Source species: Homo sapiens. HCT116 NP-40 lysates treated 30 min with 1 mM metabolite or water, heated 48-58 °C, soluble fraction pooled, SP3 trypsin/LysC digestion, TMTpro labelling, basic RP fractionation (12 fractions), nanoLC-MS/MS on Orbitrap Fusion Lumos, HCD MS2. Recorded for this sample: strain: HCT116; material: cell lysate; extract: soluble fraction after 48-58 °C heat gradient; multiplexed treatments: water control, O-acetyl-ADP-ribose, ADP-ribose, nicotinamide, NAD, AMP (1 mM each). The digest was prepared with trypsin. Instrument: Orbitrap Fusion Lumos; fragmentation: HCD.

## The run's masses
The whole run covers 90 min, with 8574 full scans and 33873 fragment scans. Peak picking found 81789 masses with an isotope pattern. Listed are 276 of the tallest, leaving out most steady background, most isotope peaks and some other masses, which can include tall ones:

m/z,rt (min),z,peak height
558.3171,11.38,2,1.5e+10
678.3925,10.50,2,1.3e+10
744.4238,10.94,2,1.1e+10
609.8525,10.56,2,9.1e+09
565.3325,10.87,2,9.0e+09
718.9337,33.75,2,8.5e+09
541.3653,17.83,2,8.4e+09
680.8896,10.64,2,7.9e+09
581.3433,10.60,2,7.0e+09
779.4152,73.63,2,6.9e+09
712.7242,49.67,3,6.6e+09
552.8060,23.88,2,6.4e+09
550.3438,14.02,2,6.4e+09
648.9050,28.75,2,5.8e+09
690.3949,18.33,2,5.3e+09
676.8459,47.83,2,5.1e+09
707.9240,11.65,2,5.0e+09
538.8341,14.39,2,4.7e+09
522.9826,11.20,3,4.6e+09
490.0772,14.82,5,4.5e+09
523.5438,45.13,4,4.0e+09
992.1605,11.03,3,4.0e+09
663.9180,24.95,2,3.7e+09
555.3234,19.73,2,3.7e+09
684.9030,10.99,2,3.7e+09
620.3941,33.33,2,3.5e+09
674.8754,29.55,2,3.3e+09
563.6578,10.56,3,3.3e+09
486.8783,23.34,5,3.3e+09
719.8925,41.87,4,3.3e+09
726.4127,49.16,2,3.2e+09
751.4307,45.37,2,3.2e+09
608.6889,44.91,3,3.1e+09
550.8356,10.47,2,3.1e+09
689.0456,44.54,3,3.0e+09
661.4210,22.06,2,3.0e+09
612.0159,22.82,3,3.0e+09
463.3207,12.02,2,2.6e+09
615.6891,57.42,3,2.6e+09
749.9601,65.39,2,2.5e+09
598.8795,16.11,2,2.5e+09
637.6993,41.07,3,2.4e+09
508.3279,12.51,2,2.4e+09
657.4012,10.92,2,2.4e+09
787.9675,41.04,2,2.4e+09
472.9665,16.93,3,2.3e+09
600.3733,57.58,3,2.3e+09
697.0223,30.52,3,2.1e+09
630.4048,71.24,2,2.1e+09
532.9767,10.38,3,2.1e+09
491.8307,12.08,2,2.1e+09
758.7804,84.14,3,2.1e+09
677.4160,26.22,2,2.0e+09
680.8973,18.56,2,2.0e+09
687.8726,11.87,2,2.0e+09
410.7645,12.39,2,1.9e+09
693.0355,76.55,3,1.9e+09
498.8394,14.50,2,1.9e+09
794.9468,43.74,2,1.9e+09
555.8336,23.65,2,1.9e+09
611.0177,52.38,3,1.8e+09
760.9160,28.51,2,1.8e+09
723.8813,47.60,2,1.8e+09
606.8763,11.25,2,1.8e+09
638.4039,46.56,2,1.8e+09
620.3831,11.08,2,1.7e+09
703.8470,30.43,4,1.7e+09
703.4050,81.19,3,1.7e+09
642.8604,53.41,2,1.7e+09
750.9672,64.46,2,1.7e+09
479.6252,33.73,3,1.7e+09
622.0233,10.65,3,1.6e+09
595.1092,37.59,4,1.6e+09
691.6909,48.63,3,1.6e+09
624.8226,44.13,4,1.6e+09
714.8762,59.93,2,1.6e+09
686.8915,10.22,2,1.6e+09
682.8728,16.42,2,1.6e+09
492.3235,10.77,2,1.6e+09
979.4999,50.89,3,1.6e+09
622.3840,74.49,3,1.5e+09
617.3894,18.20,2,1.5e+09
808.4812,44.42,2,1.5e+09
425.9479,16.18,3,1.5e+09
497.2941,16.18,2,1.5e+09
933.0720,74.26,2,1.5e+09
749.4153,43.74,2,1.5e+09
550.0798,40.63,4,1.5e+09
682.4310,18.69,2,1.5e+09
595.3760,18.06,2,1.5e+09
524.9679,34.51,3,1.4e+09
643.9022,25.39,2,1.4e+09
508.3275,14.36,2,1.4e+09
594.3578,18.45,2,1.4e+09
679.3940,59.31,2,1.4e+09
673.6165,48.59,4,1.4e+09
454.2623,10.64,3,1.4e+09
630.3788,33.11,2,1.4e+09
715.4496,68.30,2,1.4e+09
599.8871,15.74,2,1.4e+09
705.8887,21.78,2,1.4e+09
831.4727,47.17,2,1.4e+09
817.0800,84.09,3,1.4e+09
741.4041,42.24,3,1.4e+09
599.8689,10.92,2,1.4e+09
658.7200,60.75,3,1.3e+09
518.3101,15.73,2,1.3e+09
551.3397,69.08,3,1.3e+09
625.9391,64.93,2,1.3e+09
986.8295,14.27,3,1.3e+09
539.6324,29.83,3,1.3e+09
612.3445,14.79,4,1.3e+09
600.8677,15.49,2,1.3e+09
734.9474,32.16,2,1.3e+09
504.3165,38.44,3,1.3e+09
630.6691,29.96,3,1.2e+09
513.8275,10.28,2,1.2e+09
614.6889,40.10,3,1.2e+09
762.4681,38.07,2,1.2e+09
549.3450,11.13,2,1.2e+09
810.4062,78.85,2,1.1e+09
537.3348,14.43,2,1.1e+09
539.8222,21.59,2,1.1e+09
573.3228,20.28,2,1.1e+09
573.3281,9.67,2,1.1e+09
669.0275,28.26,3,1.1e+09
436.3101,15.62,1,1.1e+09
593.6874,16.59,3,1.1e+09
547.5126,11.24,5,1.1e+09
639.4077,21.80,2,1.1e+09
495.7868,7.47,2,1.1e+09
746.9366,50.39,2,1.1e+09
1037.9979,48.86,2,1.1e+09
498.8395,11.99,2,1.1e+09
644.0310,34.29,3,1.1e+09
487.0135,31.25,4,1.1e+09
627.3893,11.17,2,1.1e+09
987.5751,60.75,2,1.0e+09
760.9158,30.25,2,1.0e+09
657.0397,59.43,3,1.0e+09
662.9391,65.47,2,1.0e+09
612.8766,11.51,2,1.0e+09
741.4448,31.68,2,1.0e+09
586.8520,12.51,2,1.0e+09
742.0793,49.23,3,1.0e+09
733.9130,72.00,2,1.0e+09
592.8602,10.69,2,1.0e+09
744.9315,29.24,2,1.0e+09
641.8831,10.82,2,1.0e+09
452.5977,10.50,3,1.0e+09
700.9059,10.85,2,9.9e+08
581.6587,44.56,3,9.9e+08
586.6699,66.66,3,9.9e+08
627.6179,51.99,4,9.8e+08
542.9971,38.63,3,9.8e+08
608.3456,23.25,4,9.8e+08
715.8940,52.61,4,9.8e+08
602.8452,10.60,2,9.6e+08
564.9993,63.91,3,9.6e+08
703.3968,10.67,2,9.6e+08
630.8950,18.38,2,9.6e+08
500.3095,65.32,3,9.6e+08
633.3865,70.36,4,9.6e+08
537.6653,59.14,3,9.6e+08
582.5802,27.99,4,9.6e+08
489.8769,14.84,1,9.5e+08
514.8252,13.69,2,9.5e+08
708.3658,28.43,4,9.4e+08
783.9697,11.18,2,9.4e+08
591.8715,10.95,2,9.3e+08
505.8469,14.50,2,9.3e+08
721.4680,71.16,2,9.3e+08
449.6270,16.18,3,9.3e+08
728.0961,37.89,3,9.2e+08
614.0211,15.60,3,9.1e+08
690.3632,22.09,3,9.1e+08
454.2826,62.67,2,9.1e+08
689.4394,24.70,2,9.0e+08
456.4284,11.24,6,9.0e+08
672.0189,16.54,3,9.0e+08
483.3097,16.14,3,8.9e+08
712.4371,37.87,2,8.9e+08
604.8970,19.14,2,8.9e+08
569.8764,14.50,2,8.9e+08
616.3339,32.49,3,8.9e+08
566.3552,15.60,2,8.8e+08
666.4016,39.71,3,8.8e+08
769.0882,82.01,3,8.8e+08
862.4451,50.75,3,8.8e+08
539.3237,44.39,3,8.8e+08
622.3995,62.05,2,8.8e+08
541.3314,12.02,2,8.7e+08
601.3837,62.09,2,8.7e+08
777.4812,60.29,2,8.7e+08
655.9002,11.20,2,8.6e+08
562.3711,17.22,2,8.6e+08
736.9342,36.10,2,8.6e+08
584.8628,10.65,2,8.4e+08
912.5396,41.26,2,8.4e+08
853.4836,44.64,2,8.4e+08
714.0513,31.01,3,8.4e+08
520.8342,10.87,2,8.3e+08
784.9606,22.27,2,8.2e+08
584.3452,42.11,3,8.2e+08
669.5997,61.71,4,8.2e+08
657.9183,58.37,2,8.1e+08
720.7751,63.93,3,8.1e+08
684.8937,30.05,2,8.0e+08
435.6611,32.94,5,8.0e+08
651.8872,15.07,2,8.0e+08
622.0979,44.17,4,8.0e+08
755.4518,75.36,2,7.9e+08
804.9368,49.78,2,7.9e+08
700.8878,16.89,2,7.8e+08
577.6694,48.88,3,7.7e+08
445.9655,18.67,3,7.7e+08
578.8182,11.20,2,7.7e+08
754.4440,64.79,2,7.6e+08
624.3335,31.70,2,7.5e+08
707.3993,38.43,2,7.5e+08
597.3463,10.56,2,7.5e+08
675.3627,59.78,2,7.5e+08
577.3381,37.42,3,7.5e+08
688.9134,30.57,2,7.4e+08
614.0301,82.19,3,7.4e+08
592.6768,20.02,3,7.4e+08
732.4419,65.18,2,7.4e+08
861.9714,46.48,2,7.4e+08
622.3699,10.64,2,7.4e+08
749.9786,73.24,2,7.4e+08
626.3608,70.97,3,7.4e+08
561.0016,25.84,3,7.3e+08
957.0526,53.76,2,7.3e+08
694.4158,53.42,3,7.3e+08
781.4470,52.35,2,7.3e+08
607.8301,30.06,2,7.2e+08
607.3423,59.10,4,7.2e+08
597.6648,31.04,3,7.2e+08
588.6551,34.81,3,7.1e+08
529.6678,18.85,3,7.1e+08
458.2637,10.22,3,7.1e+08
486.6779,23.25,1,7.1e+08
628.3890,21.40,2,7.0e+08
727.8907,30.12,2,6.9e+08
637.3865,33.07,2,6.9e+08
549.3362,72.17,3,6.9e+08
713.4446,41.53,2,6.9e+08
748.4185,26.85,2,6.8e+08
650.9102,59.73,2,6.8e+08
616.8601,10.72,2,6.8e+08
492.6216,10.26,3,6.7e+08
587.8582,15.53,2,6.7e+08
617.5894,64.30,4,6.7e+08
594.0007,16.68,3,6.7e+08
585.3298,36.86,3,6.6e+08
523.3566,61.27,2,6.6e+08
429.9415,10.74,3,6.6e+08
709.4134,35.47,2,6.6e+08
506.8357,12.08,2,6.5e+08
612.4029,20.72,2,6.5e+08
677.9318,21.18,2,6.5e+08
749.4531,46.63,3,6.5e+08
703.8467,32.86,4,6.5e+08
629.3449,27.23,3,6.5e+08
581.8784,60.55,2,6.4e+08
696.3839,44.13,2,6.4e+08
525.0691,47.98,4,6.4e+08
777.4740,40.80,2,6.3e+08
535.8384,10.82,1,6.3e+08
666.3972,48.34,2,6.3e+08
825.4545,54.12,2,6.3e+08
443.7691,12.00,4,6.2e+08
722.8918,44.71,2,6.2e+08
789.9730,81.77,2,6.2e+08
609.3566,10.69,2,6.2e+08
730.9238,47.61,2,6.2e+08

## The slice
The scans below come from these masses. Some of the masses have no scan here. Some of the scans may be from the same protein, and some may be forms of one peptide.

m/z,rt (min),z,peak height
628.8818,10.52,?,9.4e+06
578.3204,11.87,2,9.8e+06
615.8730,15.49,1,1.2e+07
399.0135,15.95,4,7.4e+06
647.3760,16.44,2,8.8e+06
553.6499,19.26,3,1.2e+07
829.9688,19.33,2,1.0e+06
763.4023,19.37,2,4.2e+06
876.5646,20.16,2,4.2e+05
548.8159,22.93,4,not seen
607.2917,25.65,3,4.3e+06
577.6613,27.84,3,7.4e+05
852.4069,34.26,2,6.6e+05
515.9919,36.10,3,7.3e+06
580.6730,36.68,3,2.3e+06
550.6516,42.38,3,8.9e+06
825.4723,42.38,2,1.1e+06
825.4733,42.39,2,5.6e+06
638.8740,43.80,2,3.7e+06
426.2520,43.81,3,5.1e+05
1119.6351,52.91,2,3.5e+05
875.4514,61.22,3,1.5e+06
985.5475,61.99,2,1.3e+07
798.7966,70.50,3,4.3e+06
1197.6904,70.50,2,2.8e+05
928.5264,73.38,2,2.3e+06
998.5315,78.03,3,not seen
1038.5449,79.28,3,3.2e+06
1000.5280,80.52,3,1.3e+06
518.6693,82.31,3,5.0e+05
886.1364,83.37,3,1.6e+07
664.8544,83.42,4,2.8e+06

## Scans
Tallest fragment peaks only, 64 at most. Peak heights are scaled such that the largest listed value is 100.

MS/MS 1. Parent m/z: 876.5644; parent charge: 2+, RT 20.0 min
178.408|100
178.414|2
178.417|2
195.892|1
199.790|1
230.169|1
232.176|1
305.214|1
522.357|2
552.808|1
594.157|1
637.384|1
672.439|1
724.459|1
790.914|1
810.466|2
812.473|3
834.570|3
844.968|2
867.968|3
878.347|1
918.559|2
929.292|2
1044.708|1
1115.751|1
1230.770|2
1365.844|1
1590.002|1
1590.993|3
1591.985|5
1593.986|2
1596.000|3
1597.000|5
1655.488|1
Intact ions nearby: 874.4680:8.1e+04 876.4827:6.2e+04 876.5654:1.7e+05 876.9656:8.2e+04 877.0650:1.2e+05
Hits:
1) [TMTpro]-PK[TMTpro]PIADAK[TMTpro] (0.65)
From: Microtubule-associated protein 4 (MAP4, P27816), if the peptide is right
Assigned peaks:
intact tag	305.214
y2	522.357
y3	637.384
b2	834.570
y6	918.559
b4	1044.708
b5	1115.751
b6	1230.770

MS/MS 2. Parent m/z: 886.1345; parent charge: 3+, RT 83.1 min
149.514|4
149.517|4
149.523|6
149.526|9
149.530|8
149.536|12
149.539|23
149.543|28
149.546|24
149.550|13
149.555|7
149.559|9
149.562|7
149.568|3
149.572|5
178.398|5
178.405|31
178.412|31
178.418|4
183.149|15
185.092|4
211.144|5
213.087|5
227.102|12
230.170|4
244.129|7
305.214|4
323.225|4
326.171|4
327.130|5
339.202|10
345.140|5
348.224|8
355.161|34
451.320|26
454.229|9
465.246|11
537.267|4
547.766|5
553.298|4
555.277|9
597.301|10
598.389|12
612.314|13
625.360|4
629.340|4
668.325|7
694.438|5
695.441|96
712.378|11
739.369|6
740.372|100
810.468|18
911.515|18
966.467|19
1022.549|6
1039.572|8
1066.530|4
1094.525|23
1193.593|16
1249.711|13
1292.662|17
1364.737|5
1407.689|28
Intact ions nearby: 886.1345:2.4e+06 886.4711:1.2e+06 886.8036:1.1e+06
Hits:
1) [TMTpro]-C[Carbamidomethyl]FQPEQVVDPIQTDPFK[TMTpro] (0.99)
From: Microtubule-associated protein 4 (MAP4, P27816)
Assigned peaks:
internal PI-CO	183.149
internal DP-CO	185.092
internal PI	211.144
internal DP	213.087
internal PE	227.102
intact tag	305.214
internal DPI	326.171
internal QTD-H2O	327.130
internal PIQ	339.202
internal QTD	345.140
y3^2+	348.224
internal QPE	355.161
y1	451.320
internal PEQV	454.229
b1	465.246
internal PEQVV	553.298
internal PIQTD	555.277
y2	598.389
b2	612.314
y8^2+	625.360
internal PEQVVD	668.325
y3	695.441
a3	712.378
b3	740.372
y4	810.468
y5	911.515
b5	966.467
y6-NH3	1022.549
y6	1039.572
a6	1066.530
b6	1094.525
b7	1193.593
y8	1249.711
b8	1292.662
y9	1364.737
b9	1407.689

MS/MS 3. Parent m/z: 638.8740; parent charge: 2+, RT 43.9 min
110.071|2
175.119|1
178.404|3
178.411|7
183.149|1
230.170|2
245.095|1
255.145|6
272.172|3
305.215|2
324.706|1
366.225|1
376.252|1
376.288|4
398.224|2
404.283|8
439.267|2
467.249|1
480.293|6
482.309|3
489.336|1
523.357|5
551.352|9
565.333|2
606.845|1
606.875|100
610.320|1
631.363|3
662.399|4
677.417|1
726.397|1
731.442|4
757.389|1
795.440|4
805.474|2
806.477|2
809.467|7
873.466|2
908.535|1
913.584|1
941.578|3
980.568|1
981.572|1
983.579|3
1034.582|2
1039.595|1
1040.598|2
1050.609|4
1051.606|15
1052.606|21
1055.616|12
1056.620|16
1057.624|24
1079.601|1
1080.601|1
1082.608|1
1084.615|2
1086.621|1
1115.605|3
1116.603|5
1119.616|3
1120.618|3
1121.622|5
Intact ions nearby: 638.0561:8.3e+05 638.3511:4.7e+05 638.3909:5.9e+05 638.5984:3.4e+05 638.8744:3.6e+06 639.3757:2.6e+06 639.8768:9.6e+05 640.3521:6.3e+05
Hits:
1) [TMTpro]-VFPM[Oxidation]PLPR (0.90)
From: Condensin complex subunit 2 (NCAPH, Q15003)
Assigned peaks:
y1	175.119
y2-NH3	255.145
y2	272.172
intact tag	305.215
a1	376.288
b1	404.283
y4	482.309
a2	523.357
b2	551.352
p-CH4SO^2+	606.875
y6-CH4SO	662.399
y6	726.397
b4-CH4SO	731.442
b4	795.440
y7-CH4SO	809.467
y7	873.466
b6-CH4SO	941.578
b7-H2O	1084.615

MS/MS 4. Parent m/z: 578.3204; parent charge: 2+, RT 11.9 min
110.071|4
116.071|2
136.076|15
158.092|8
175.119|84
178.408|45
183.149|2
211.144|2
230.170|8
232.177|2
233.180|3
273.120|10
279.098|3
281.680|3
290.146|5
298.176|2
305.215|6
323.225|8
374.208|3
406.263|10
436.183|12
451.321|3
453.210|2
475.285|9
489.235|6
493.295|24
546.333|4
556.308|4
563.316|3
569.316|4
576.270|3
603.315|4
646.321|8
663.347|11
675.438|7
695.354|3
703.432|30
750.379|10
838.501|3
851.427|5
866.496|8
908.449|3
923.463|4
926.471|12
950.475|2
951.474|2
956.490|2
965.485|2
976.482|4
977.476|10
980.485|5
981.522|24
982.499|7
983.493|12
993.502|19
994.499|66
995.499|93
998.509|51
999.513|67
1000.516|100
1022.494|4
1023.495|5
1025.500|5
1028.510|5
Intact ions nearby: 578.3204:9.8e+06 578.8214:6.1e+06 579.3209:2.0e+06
Hits:
1) [TMTpro]-TSPLYDR (0.99)
From: Pyruvate dehydrogenase phosphatase regulatory subunit, mitochondrial (PDPR, Q8NCN5)
Assigned peaks:
Y immonium	136.076
y1-NH3	158.092
y1	175.119
y2-NH3	273.120
y2	290.146
internal SPL	298.176
intact tag	305.215
internal PLY	374.208
b1	406.263
y3-NH3	436.183
y3	453.210
b2-H2O	475.285
internal PLYD	489.235
b2	493.295
p-H2O^2+	569.316
y5-NH3	646.321
y5	663.347
a4	675.438
b4	703.432
y6	750.379
a5	838.501
b5	866.496
b6	981.522

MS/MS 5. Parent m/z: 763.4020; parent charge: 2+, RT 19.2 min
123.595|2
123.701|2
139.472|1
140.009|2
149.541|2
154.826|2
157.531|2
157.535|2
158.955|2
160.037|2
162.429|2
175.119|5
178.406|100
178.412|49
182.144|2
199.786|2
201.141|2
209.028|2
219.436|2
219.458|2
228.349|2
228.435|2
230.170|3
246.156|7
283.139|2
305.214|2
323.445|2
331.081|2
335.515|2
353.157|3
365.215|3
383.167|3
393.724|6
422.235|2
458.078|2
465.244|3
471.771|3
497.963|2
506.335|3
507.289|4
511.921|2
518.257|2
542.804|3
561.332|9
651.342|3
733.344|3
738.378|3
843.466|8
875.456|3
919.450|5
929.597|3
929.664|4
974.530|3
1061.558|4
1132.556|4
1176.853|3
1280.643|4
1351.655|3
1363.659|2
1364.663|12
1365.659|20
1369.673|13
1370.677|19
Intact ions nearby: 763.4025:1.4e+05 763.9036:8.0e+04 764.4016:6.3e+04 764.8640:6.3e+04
Hits:
1) [TMTpro]-C[Carbamidomethyl]SVSLSNVEAR (0.90)
From: Cytosolic phospholipase A2 (PLA2G4A, P47712)
Assigned peaks:
y1	175.119
y2	246.156
intact tag	305.214
b1	465.244
b3	651.342
b4	738.378
y8	875.456
y9	974.530
y10	1061.558
b9	1280.643

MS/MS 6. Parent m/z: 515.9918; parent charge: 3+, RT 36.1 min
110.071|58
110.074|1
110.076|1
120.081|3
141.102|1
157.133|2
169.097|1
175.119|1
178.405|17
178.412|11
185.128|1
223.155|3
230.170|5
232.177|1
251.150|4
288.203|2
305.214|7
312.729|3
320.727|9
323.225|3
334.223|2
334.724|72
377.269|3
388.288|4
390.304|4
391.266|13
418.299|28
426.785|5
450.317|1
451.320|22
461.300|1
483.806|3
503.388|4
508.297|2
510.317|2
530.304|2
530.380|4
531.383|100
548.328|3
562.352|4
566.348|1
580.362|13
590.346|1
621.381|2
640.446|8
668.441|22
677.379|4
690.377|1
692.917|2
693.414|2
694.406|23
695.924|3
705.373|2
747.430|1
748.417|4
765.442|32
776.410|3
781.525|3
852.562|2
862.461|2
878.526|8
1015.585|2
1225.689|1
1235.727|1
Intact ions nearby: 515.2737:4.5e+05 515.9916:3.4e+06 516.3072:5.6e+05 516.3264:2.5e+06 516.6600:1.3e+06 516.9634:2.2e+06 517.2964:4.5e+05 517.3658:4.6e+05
Hits:
1) [TMTpro]-LLHLANEK[TMTpro] (0.99)
From: Condensin complex subunit 2 (NCAPH, Q15003)
Assigned peaks:
H immonium	110.071
internal LA-CO	157.133
internal LA	185.128
internal LH-CO	223.155
internal LH	251.150
intact tag	305.214
b3^2+	334.724
a1	390.304
b4^2+	391.266
b1	418.299
b5^2+	426.785
y1	451.320
b6^2+	483.806
a2	503.388
y6^2+	508.297
p-NH3^3+	510.317
b2	531.383
b7^2+	548.328
y2-H2O	562.352
y2	580.362
a3	640.446
b3	668.441
y3-NH3	677.379
y3	694.406
y4-H2O	747.430
y4-NH3	748.417
y4	765.442
b4	781.525
b5	852.562
y5	878.526
y6	1015.585

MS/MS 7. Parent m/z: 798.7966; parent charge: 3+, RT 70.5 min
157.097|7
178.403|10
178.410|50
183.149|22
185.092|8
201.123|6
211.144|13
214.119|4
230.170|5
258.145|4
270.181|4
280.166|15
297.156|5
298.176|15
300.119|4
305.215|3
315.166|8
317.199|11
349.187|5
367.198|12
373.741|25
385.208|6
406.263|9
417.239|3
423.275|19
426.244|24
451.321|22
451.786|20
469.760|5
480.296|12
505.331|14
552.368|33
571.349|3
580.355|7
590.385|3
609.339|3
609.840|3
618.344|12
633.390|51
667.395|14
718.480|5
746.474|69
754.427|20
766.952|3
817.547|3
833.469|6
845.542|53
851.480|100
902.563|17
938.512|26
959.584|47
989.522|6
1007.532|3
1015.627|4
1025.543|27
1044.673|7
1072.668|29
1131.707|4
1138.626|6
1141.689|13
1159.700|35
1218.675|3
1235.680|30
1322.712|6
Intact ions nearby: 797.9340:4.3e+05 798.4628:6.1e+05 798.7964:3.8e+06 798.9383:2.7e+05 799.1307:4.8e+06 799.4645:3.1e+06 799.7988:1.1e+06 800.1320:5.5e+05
Hits:
1) [TMTpro]-TVQLVGGLSPLSSPSDTK[TMTpro] (0.99)
From: Apoptotic chromatin condensation inducer in the nucleus (ACIN1, Q9UKV3)
Assigned peaks:
internal VG	157.097
internal PL-CO	183.149
internal SP	185.092
internal LS	201.123
internal PL	211.144
internal VGG	214.119
internal GLS	258.145
internal LVG	270.181
internal LSP-H2O	280.166
internal LSP	298.176
internal PSD	300.119
intact tag	305.215
internal GGLS	315.166
internal SPLS	385.208
b1	406.263
y5-H2O^2+	417.239
y5^2+	426.244
y1	451.321
y6^2+	469.760
b2	505.331
y2	552.368
y9-H2O^2+	609.339
y9-H2O^2+ isotope	609.840
y9^2+	618.344
b3	633.390
y3	667.395
a4	718.480
b4	746.474
y4	754.427
a5	817.547
y5-H2O	833.469
b5	845.542
y5	851.480
b6	902.563
y6	938.512
b7	959.584
y7-H2O	1007.532
y7	1025.543
a8	1044.673
b8	1072.668
a9	1131.707
y8	1138.626
b9-H2O	1141.689
b9	1159.700
y9	1235.680
y10	1322.712

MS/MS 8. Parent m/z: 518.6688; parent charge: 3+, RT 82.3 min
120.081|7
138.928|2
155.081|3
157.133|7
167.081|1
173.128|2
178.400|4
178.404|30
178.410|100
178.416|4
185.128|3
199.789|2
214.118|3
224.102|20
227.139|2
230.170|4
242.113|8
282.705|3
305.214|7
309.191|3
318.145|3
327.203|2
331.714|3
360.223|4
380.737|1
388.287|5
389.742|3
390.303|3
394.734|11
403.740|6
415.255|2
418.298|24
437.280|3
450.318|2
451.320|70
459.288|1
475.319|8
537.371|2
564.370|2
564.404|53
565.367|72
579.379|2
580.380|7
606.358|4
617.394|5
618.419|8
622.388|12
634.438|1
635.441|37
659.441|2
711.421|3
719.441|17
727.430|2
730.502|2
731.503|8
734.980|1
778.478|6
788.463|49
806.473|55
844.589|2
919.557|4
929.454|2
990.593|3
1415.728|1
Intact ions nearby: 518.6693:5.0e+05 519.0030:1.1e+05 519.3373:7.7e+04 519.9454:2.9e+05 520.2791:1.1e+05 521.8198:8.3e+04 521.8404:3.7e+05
Hits:
1) [TMTpro]-LFPGSIALK[TMTpro] (0.99)
From: Microtubule-associated protein RP/EB family member 1 (MAPRE1, Q15691)
Assigned peaks:
F immonium	120.081
internal PG	155.081
internal IA-CO	157.133
internal IA	185.128
internal PGS-H2O	224.102
internal PGS	242.113
y2^2+	282.705
intact tag	305.214
a1	390.303
b1	418.298
y1	451.320
a2	537.371
y2	564.404
b2	565.367
y3-NH3	618.419
y3	635.441
b4	719.441
y4-NH3	731.503
a5	778.478
b5-H2O	788.463
b5	806.473
b6	919.557
b7	990.593

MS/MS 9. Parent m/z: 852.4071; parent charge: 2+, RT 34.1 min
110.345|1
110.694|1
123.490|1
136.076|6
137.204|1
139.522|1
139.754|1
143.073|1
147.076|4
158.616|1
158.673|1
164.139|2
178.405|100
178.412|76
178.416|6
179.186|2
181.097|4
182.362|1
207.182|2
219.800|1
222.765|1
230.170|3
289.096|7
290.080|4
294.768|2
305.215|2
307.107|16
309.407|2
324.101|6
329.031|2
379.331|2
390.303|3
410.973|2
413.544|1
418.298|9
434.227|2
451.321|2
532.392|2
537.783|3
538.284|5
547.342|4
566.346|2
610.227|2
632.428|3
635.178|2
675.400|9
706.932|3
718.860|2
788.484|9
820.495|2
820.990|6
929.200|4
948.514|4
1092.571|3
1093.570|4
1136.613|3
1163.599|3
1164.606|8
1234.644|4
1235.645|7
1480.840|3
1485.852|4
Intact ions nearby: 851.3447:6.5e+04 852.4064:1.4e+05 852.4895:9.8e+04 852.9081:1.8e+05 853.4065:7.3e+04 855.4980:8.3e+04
Hits:
1) [TMTpro]-IEQLC[Carbamidomethyl]SGAAYC[Carbamidomethyl]Q (0.99)
From: Microtubule-associated protein RP/EB family member 1 (MAPRE1, Q15691) (or a close relative)
Assigned peaks:
Y immonium	136.076
y1	147.076
y2-H2O	289.096
y2-NH3	290.080
intact tag	305.215
y2	307.107
a1	390.303
b1	418.298
b2	547.342
b3	675.400
b4	788.484
b5	948.514
b7	1092.571
b7 isotope	1093.570
b8	1163.599
b9	1234.644

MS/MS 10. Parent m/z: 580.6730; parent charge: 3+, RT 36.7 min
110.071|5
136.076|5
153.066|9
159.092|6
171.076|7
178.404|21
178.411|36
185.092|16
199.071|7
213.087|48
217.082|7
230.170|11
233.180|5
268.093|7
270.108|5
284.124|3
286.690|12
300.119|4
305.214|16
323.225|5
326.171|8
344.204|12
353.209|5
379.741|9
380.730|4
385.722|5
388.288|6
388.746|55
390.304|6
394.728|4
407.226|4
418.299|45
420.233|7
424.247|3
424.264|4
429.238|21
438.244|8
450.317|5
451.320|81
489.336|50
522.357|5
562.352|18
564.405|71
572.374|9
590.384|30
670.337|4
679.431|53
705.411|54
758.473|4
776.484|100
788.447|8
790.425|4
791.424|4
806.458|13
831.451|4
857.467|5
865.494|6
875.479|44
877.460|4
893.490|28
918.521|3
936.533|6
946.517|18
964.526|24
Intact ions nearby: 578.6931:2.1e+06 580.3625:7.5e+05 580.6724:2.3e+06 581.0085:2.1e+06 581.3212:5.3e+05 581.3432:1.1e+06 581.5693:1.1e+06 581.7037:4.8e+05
Hits:
1) [TMTpro]-LATN[Deamidated]TSAPDLK[TMTpro] (0.99)
From: Microtubule-associated protein 4 (MAP4, P27816)
Assigned peaks:
internal PD-CO	185.092
internal TN[Deamidated]-H2O	199.071
internal PD	213.087
internal TN[Deamidated]	217.082
internal APD	284.124
intact tag	305.214
internal PDL	326.171
y4-H2O^2+	379.741
y4^2+	388.746
a1	390.304
b1	418.299
y5^2+	424.264
y1	451.320
b2	489.336
y2	564.405
b3-H2O	572.374
b3	590.384
y3	679.431
b4	705.411
y4-H2O	758.473
y4	776.484
b5-H2O	788.447
b5	806.458
a6	865.494
b6-H2O	875.479
b6	893.490
a7	936.533
b7-H2O	946.517
b7	964.526

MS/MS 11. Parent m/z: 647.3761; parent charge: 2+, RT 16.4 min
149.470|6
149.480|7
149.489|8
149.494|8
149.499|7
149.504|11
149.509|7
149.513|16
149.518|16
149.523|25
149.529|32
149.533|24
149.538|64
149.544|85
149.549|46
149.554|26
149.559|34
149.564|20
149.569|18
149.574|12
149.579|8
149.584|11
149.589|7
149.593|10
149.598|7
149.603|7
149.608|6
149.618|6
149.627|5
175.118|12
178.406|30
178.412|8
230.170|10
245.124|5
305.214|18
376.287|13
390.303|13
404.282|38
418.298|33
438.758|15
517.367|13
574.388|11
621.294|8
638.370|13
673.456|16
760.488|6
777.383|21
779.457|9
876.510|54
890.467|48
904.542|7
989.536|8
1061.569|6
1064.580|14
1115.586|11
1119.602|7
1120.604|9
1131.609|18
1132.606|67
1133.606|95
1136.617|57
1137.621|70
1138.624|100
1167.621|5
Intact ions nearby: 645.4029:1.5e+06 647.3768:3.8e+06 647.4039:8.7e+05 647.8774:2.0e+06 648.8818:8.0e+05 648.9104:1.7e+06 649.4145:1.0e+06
Hits:
1) [TMTpro]-VLGVSGSQSR (0.90)
From: Cytosolic phospholipase A2 (PLA2G4A, P47712)
Assigned peaks:
y1	175.118
y2-NH3	245.124
intact tag	305.214
a1	376.287
b1	404.282
b2	517.367
b3	574.388
y6	621.294
p-H2O^2+	638.370
b4	673.456
b5	760.488
y8	777.383
y9	890.467
b7	904.542

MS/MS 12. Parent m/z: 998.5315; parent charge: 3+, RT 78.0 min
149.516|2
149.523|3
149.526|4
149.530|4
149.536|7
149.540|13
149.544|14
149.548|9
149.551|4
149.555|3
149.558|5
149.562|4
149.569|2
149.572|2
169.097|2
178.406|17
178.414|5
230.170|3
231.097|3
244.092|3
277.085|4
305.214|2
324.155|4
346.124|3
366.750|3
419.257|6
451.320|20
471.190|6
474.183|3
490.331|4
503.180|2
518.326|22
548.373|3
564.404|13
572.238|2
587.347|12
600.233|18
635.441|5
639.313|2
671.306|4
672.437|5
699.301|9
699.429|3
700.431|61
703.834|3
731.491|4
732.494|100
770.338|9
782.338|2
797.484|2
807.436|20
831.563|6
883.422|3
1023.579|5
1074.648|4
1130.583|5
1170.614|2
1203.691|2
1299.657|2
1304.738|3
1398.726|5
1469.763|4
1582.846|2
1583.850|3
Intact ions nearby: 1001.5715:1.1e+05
Hits: no confident match

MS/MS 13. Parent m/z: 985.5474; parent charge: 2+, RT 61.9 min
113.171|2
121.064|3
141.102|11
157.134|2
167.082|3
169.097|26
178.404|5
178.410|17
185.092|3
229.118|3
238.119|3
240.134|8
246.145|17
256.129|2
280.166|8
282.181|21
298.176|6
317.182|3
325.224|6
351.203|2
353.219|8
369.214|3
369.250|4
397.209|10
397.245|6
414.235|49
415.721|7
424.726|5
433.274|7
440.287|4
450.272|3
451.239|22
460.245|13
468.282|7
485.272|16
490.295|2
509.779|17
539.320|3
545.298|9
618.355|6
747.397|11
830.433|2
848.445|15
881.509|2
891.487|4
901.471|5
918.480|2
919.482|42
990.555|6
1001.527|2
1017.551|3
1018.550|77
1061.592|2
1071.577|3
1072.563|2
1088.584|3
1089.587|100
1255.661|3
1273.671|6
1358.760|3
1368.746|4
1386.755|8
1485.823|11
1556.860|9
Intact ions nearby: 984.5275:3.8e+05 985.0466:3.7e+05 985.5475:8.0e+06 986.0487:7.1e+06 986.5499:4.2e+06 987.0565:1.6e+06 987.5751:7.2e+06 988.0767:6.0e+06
Hits:
1) [TMTpro]-QGQETAVAPSLVAPALN (0.99)
From: Microtubule-associated protein RP/EB family member 1 (MAPRE1, Q15691)
Assigned peaks:
internal AP-CO	141.102
internal PS-H2O	167.082
internal AP	169.097
internal PS	185.092
y2-NH3	229.118
internal APS-H2O	238.119
internal APA	240.134
y2	246.145
internal APS	256.129
internal PSL-H2O	280.166
internal PAL	282.181
internal PSL	298.176
y3	317.182
internal APAL	353.219
internal APSL	369.214
y4-NH3	397.209
internal PSLV	397.245
y4	414.235
b1	433.274
internal PSLVA	468.282
y5	485.272
b2	490.295
b3	618.355
b4	747.397
b5-H2O	830.433
b5	848.445
y9	881.509
a6	891.487
b6-H2O	901.471
b6	919.482
a7	990.555
b7-NH3	1001.527
b7	1018.550
a8	1061.592
b8-H2O	1071.577
b8-NH3	1072.563
b8	1089.587
b10-H2O	1255.661
b10	1273.671
a11	1358.760
b11-H2O	1368.746
b11	1386.755
b12	1485.823
b13	1556.860

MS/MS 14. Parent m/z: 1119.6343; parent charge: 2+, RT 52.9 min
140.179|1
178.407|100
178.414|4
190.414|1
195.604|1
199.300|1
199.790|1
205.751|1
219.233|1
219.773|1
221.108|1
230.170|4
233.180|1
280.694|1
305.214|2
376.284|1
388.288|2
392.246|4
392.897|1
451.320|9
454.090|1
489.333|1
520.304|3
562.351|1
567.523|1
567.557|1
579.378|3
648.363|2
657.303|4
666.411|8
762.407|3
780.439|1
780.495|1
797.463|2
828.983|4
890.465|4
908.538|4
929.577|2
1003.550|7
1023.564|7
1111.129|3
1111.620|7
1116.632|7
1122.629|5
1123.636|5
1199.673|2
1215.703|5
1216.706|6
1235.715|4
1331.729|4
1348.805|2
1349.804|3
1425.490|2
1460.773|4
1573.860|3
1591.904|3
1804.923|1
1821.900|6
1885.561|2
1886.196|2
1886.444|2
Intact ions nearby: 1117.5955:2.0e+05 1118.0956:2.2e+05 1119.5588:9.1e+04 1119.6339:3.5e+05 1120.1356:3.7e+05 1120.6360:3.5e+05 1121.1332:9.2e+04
Hits:
1) [TMTpro]-SQQNQLLVDELSQK[TMTpro] (0.99)
From: Kinesin heavy chain isoform 5A (KIF5A, Q12840)
Assigned peaks:
intact tag	305.214
b1	392.246
y1	451.320
b2	520.304
y2-NH3	562.351
y2	579.378
b3	648.363
y3	666.411
b4	762.407
b5	890.465
y5	908.538
b6	1003.550
y6	1023.564
p-NH3^2+	1111.129
b7	1116.632
y7	1122.629
y7 isotope	1123.636
b8	1215.703
b8 isotope	1216.706
y8	1235.715
y9	1348.805
y9 isotope	1349.804

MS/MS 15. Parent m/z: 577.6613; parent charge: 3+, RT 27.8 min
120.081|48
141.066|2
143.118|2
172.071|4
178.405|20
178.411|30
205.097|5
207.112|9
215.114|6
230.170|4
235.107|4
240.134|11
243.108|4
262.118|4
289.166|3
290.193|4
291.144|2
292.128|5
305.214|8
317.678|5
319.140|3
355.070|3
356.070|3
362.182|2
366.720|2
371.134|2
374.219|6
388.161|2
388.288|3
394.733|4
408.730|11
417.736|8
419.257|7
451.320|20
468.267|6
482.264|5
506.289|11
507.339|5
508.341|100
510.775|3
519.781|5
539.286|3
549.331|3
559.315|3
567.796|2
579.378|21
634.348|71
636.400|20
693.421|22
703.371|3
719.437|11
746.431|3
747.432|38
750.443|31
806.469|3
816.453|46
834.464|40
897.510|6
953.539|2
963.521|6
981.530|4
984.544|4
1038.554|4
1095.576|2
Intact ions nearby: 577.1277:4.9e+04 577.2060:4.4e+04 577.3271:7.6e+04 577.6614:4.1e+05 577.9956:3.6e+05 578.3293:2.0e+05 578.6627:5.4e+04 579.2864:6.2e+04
Hits:
1) [TMTpro]-NSAGLSFGGGAGK[TMTpro] (0.99)
From: Pyruvate dehydrogenase phosphatase regulatory subunit, mitochondrial (PDPR, Q8NCN5)
Assigned peaks:
F immonium	120.081
internal GGG	172.071
internal FG	205.097
internal SF-CO	207.112
internal SF	235.107
internal GGGA	243.108
internal FGG	262.118
y3^2+	290.193
internal SFG	292.128
intact tag	305.214
internal FGGG	319.140
b1	419.257
y1	451.320
b2	506.289
y2	508.341
a3	549.331
b3-H2O	559.315
y3	579.378
b4	634.348
y4	636.400
y5	693.421
a5	719.437
b5	747.432
y6	750.443
a6	806.469
b6-H2O	816.453
b6	834.464
y7	897.510
a7	953.539
b7-H2O	963.521
b7	981.530
y8	984.544
b8	1038.554
b9	1095.576

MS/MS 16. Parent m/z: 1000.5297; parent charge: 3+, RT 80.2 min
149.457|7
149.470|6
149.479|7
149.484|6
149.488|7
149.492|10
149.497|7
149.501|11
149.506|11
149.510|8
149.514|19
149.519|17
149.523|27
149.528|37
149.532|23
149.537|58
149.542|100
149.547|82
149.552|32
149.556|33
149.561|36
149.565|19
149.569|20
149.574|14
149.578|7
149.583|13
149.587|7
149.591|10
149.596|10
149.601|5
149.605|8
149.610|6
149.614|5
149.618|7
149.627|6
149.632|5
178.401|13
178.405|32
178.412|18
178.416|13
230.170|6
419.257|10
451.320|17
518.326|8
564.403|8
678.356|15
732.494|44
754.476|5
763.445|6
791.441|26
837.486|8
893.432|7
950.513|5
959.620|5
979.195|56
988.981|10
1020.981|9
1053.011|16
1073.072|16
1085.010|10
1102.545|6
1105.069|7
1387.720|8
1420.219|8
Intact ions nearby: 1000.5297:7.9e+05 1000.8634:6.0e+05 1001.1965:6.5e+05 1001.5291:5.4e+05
Hits:
1) [TMTpro]-NVC[Carbamidomethyl]LPPEM[Oxidation]EVALTEDQVPALK[TMTpro], carrying a sodium ion in place of a proton (+21.982 Da) at an undetermined site (0.40)
From: Microtubule-associated protein 4 (MAP4, P27816), if the peptide is right
Assigned peaks:
b1	419.257
y1	451.320
b2	518.326
y2	564.403
b3	678.356
y4	732.494
a4	763.445
b4	791.441
y6	959.620
p-CH4SO^3+	979.195
y17-CH4SO^2+	1073.072
y17^2+	1105.069

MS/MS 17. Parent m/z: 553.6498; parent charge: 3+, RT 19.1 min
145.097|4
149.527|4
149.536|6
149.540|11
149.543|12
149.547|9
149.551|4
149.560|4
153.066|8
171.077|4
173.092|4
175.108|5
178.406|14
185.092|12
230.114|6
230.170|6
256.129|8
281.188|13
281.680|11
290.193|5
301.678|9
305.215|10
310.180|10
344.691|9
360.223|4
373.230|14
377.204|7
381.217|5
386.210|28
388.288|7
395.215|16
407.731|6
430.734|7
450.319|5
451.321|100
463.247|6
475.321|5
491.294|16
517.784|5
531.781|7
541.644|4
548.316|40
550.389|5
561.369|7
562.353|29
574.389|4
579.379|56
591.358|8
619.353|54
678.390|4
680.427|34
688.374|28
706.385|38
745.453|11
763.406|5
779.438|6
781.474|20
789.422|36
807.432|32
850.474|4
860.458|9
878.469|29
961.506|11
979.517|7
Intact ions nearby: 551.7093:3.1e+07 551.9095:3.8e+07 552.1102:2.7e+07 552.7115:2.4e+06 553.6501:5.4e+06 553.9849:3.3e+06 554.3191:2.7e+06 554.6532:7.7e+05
Hits:
1) [TMTpro]-WGASTATTQK[TMTpro] (0.99)
From: Apoptotic chromatin condensation inducer in the nucleus (ACIN1, Q9UKV3)
Assigned peaks:
internal TA-CO	145.097
internal TA	173.092
internal TQ	230.114
y2-NH3^2+	281.680
y2^2+	290.193
intact tag	305.215
y1	451.321
b1	491.294
b2	548.316
y2-H2O	561.369
y2-NH3	562.353
y2	579.379
a3	591.358
b3	619.353
a4	678.390
y3	680.427
b4-H2O	688.374
b4	706.385
a5	779.438
y4	781.474
b5-H2O	789.422
b5	807.432
a6	850.474
b6-H2O	860.458
b6	878.469
b7-H2O	961.506
b7	979.517

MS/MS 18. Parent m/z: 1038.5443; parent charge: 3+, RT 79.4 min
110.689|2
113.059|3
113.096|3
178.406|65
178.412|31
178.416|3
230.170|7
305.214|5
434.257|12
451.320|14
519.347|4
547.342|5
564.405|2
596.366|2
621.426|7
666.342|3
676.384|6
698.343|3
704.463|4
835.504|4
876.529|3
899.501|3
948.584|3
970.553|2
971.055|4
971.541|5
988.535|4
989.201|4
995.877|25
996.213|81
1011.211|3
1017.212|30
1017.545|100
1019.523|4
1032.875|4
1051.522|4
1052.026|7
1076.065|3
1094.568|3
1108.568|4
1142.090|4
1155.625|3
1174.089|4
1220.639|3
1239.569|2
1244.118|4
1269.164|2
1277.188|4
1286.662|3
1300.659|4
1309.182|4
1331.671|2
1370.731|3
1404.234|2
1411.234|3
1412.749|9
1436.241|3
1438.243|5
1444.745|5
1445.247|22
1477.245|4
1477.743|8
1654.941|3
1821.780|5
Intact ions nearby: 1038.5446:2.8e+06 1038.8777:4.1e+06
Hits:
1) [TMTpro]-EIEM[Oxidation]ASEERPPAQALEIM[Oxidation]MGLK[TMTpro] (0.50)
2) [TMTpro]-EIEM[Oxidation]ASEERPPAQALEIMM[Oxidation]GLK[TMTpro] (0.40)
From: Microtubule-associated protein 4 (MAP4, P27816)
Assigned peaks for the first candidate:
intact tag	305.214
b1	434.257
y1	451.320
a2	519.347
b2	547.342
y2	564.405
y3	621.426
b3	676.384
b9^2+	698.343
y5-CH4SO	835.504
y5	899.501
y6-CH4SO	948.584
p-CH4SO^3+	1017.212
p-CH4SO^3+ isotope	1017.545
p-NH3^3+	1032.875
b16^2+	1051.522
b16^2+ isotope	1052.026
b8	1239.569
b9-CH4SO	1331.671

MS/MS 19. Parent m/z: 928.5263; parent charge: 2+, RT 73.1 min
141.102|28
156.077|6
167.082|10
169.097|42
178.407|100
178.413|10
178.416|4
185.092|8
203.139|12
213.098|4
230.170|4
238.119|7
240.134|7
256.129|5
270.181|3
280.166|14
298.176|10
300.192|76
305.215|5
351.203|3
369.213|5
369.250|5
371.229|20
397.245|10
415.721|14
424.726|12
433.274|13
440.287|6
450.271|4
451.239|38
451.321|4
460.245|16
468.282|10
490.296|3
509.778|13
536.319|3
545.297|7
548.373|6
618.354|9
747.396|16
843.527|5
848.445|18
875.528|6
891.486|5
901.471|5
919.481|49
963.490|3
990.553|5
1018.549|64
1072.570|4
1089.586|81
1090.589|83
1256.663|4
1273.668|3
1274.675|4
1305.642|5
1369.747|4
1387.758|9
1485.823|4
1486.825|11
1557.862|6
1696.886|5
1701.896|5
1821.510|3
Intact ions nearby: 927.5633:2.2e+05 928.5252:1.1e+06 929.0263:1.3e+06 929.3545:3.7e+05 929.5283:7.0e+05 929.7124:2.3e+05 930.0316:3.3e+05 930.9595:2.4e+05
Compared with scan 13, this peptide measures about 114.04 Da lighter. The peaks in common include that scan's b3, b4, b5, b6, b7, b8, b10 and b12. Shifted by that mass: scan 13's y3 to 203.139 (y2 here), y4 to 300.192 (y3 here), y5 to 371.229 (y4 here).
Hits:
1) [TMTpro]-QGQETAVAPSLVAPAL (0.99)
From: Microtubule-associated protein RP/EB family member 1 (MAPRE1, Q15691)
Assigned peaks:
internal AP-CO	141.102
internal PS-H2O	167.082
internal AP	169.097
internal PS	185.092
y2	203.139
internal APS-H2O	238.119
internal APA	240.134
internal APS	256.129
internal PSL-H2O	280.166
internal PSL	298.176
y3	300.192
intact tag	305.215
internal APSL	369.213
y4	371.229
internal PSLV	397.245
b1	433.274
internal PSLVA	468.282
b2	490.296
b3	618.354
b4	747.396
b5	848.445
a6	891.486
b6-H2O	901.471
b6	919.481
a7	990.553
b7	1018.549
b8-NH3	1072.570
b8	1089.586
b8 isotope	1090.589
b10	1273.668
b10 isotope	1274.675
b12	1485.823

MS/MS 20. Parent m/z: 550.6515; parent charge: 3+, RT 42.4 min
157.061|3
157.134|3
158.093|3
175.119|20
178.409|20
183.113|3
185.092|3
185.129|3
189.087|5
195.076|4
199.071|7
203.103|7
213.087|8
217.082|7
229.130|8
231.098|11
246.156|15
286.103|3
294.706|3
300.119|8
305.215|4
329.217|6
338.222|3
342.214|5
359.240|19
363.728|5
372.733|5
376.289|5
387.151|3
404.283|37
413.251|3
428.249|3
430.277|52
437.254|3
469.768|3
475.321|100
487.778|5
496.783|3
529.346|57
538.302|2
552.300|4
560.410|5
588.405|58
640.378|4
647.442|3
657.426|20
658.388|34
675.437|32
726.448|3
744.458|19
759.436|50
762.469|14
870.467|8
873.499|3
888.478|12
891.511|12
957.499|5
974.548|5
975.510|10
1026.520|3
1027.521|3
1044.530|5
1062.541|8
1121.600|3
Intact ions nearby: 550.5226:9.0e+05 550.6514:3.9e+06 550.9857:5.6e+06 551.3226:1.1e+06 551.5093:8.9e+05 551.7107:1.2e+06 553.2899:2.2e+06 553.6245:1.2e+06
Hits:
1) [TMTpro]-VALSSETEVALAR (0.99)
From: Microtubule-associated protein 4 (MAP4, P27816)
Assigned peaks:
internal AL-CO	157.134
y1-NH3	158.093
y1	175.119
internal AL	185.129
internal SE-CO	189.087
internal SE-H2O	199.071
internal ET-CO	203.103
internal ET-H2O	213.087
internal SE	217.082
y2-NH3	229.130
internal ET	231.098
y2	246.156
intact tag	305.215
y3-NH3	342.214
y3	359.240
a1	376.289
b1	404.283
y4-NH3	413.251
y4	430.277
b2	475.321
y5	529.346
a3	560.410
b3	588.405
y6-H2O	640.378
a4	647.442
b4-H2O	657.426
y6	658.388
b4	675.437
b5-H2O	744.458
y7	759.436
b5	762.469
y8-H2O	870.467
b6-H2O	873.499
y8	888.478
b6	891.511
y9-H2O	957.499
b7-H2O	974.548
y9	975.510
y10-H2O	1044.530
y10	1062.541
b8	1121.600

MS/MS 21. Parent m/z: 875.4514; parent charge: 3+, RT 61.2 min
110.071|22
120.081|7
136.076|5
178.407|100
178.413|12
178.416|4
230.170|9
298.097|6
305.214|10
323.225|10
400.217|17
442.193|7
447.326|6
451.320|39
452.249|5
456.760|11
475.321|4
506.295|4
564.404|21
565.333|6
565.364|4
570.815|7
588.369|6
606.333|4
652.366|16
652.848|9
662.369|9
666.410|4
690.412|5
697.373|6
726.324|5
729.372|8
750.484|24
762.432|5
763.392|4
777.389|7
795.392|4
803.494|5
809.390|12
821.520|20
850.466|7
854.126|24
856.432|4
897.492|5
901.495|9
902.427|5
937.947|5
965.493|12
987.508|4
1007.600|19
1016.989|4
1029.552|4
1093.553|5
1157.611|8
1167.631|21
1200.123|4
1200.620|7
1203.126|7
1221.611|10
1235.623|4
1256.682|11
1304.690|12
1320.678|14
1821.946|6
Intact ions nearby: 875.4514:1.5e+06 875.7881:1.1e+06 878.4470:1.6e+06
Hits:
1) [TMTpro]-M[Oxidation]ISPTDQQVHC[Carbamidomethyl]WAWLK[TMTpro] (0.90)
From: Pyruvate dehydrogenase phosphatase regulatory subunit, mitochondrial (PDPR, Q8NCN5)
Assigned peaks:
H immonium	110.071
internal HC[Carbamidomethyl]	298.097
intact tag	305.214
internal PTDQ	442.193
y1	451.320
b1	452.249
y2	564.404
b2	565.333
b3-CH4SO	588.369
b3	652.366
y7^2+	652.848
b10^2+	729.372
y3	750.484
b11^2+	809.390
y4	821.520
b5	850.466
p-CH4SO^3+	854.126
b6-CH4SO	901.495
b12^2+	902.427
b13^2+	937.947
b6	965.493
y5	1007.600
b7-CH4SO	1029.552
b7	1093.553
b8-CH4SO	1157.611
y6	1167.631
b8	1221.611
b9-CH4SO	1256.682
y7	1304.690
b9	1320.678

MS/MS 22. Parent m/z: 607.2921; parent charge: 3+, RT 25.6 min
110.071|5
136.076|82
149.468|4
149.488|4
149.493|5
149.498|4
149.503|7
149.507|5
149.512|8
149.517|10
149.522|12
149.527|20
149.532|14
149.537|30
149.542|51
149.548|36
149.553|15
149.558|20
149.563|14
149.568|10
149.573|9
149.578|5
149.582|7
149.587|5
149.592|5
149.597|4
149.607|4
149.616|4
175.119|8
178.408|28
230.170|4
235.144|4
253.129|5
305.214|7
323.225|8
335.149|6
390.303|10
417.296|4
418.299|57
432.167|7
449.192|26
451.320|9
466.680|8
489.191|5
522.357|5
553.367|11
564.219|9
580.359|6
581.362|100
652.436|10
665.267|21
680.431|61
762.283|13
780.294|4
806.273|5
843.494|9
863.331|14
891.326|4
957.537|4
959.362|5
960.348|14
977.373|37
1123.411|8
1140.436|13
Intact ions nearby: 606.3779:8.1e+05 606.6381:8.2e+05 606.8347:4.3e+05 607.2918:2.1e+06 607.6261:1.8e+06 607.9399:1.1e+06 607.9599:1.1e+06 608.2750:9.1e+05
Hits:
1) [TMTpro]-LYVYNT[Dehydrated]DTDNC[Carbamidomethyl]R (0.60)
2) [TMTpro]-LYVYNTD[Dehydrated]TDNC[Carbamidomethyl]R (0.25)
From: Golgi reassembly-stacking protein 2 (GORASP2, Q9H8Y8)
Assigned peaks for the first candidate:
Y immonium	136.076
y1	175.119
intact tag	305.214
y2	335.149
a1	390.303
b1	418.299
y7^2+	432.167
y3	449.192
y8^2+	489.191
a2	553.367
y4	564.219
b2	581.362
a3	652.436
y5	665.267
b3	680.431
y6-H2O	762.283
y6	780.294
b4	843.494
y7	863.331
b5	957.537
y8-H2O	959.362
y8-NH3	960.348
y8	977.373
y9-NH3	1123.411
y9	1140.436

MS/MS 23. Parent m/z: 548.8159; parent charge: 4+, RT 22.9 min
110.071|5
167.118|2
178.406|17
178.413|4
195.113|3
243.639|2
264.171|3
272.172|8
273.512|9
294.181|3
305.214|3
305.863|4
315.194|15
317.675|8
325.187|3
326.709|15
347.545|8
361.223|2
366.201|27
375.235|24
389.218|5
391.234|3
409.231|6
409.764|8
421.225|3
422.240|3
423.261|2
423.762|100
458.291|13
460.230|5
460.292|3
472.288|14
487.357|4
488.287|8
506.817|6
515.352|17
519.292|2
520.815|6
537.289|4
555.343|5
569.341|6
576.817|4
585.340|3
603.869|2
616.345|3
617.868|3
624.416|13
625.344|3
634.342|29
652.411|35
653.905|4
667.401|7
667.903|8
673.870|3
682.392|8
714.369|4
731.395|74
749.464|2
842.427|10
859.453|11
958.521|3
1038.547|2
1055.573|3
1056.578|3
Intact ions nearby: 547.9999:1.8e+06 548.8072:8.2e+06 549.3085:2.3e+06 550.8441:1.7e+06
Hits:
1) [TMTpro]-PLHPPPPPPVQPPQHPR (0.99)
From: Apoptotic chromatin condensation inducer in the nucleus (ACIN1, Q9UKV3)
Assigned peaks:
H immonium	110.071
internal PP-CO	167.118
internal PP	195.113
y2	272.172
internal PPV	294.181
intact tag	305.214
y5^2+	317.675
internal PVQ	325.187
b3^2+	326.709
y6^2+	366.201
b4^2+	375.235
internal PPPP	389.218
internal PPPV	391.234
y3	409.231
internal PPVQ	422.240
b5^2+	423.762
internal PPQH	460.230
b6^2+	472.288
a2	487.357
internal PPPPV	488.287
b2	515.352
internal PPPVQ	519.292
b7^2+	520.815
y4	537.289
b8^2+	569.341
y10^2+	576.817
internal PPPPPV	585.340
internal PPPPVQ	616.345
b9^2+	617.868
a3	624.416
y11^2+	625.344
y5	634.342
b3	652.411
b10^2+	667.401
b10^2+ isotope	667.903
y12^2+	673.870
y6-NH3	714.369
y6	731.395
b4	749.464
y7-NH3	842.427
y7	859.453
y8	958.521
y9-NH3	1038.547
y9	1055.573
y9 isotope	1056.578

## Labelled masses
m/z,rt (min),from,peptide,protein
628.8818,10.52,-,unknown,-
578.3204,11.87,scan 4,[TMTpro]-TSPLYDR,PDPR
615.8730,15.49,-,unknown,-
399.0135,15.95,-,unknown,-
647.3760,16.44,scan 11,[TMTpro]-VLGVSGSQSR,PLA2G4A
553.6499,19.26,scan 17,[TMTpro]-WGASTATTQK[TMTpro],ACIN1
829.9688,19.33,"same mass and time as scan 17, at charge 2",[TMTpro]-WGASTATTQK[TMTpro],ACIN1
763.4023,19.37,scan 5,[TMTpro]-C[Carbamidomethyl]SVSLSNVEAR,PLA2G4A
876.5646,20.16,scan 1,[TMTpro]-PK[TMTpro]PIADAK[TMTpro] (uncertain),"MAP4, if the peptide is right"
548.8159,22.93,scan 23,[TMTpro]-PLHPPPPPPVQPPQHPR,ACIN1
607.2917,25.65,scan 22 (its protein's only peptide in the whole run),[TMTpro]-LYVYNT[Dehydrated]DTDNC[Carbamidomethyl]R (site uncertain),GORASP2 (rests on one peptide)
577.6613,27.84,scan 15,[TMTpro]-NSAGLSFGGGAGK[TMTpro],PDPR
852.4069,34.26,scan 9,[TMTpro]-IEQLC[Carbamidomethyl]SGAAYC[Carbamidomethyl]Q,MAPRE1 (or a close relative)
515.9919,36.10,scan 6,[TMTpro]-LLHLANEK[TMTpro],NCAPH
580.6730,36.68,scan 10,[TMTpro]-LATN[Deamidated]TSAPDLK[TMTpro],MAP4
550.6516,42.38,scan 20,[TMTpro]-VALSSETEVALAR,MAP4
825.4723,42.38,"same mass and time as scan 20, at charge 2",[TMTpro]-VALSSETEVALAR,MAP4
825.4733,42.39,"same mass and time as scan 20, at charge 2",[TMTpro]-VALSSETEVALAR,MAP4
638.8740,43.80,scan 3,[TMTpro]-VFPM[Oxidation]PLPR,NCAPH
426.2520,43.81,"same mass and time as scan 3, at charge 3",[TMTpro]-VFPM[Oxidation]PLPR,NCAPH
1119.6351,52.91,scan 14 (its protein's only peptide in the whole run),[TMTpro]-SQQNQLLVDELSQK[TMTpro],KIF5A (rests on one peptide)
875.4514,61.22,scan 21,[TMTpro]-M[Oxidation]ISPTDQQVHC[Carbamidomethyl]WAWLK[TMTpro],PDPR
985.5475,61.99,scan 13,[TMTpro]-QGQETAVAPSLVAPALN,MAPRE1
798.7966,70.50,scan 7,[TMTpro]-TVQLVGGLSPLSSPSDTK[TMTpro],ACIN1
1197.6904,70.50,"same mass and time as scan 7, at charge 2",[TMTpro]-TVQLVGGLSPLSSPSDTK[TMTpro],ACIN1
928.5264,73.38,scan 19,[TMTpro]-QGQETAVAPSLVAPAL,MAPRE1
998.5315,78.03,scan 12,unknown,-
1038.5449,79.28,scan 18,[TMTpro]-EIEM[Oxidation]ASEERPPAQALEIM[Oxidation]MGLK[TMTpro] (site uncertain),MAP4
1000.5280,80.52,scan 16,"[TMTpro]-NVC[Carbamidomethyl]LPPEM[Oxidation]EVALTEDQVPALK[TMTpro], carrying a sodium ion in place of a proton (+21.982 Da) at an undetermined site (only a guess)","MAP4, if the peptide is right"
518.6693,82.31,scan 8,[TMTpro]-LFPGSIALK[TMTpro],MAPRE1
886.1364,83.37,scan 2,[TMTpro]-C[Carbamidomethyl]FQPEQVVDPIQTDPFK[TMTpro],MAP4
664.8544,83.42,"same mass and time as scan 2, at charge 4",[TMTpro]-C[Carbamidomethyl]FQPEQVVDPIQTDPFK[TMTpro],MAP4

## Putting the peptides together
- Scans 2, 10, 18 and 20: 4 peptides of Microtubule-associated protein 4 (MAP4, P27816). These scans cover residues 126-142, 225-246, 436-448 and 923-933 of its 1152 residues. Scans 1 and 16 may belong here too.
- Scans 3 and 6: 2 peptides of Condensin complex subunit 2 (NCAPH, Q15003). These scans cover residues 33-40 and 715-722 of its 741 residues.
- Scans 4, 15 and 21: 3 peptides of Pyruvate dehydrogenase phosphatase regulatory subunit, mitochondrial (PDPR, Q8NCN5). These scans cover residues 385-397, 459-465 and 588-603 of its 879 residues.
- Scans 5 and 11: 2 peptides of Cytosolic phospholipase A2 (PLA2G4A, P47712). These scans cover residues 404-413 and 726-736 of its 749 residues.
- Scans 7, 17 and 23: 3 peptides of Apoptotic chromatin condensation inducer in the nucleus (ACIN1, Q9UKV3). These scans cover residues 470-487, 851-860 and 1116-1132 of its 1341 residues.
- Scans 8, 9, 13 and 19: 4 peptides of Microtubule-associated protein RP/EB family member 1 (MAPRE1, Q15691). These scans cover residues 35-46, 51-59 and 131-147 of its 268 residues. 1 of the peptides could also come from a close relative.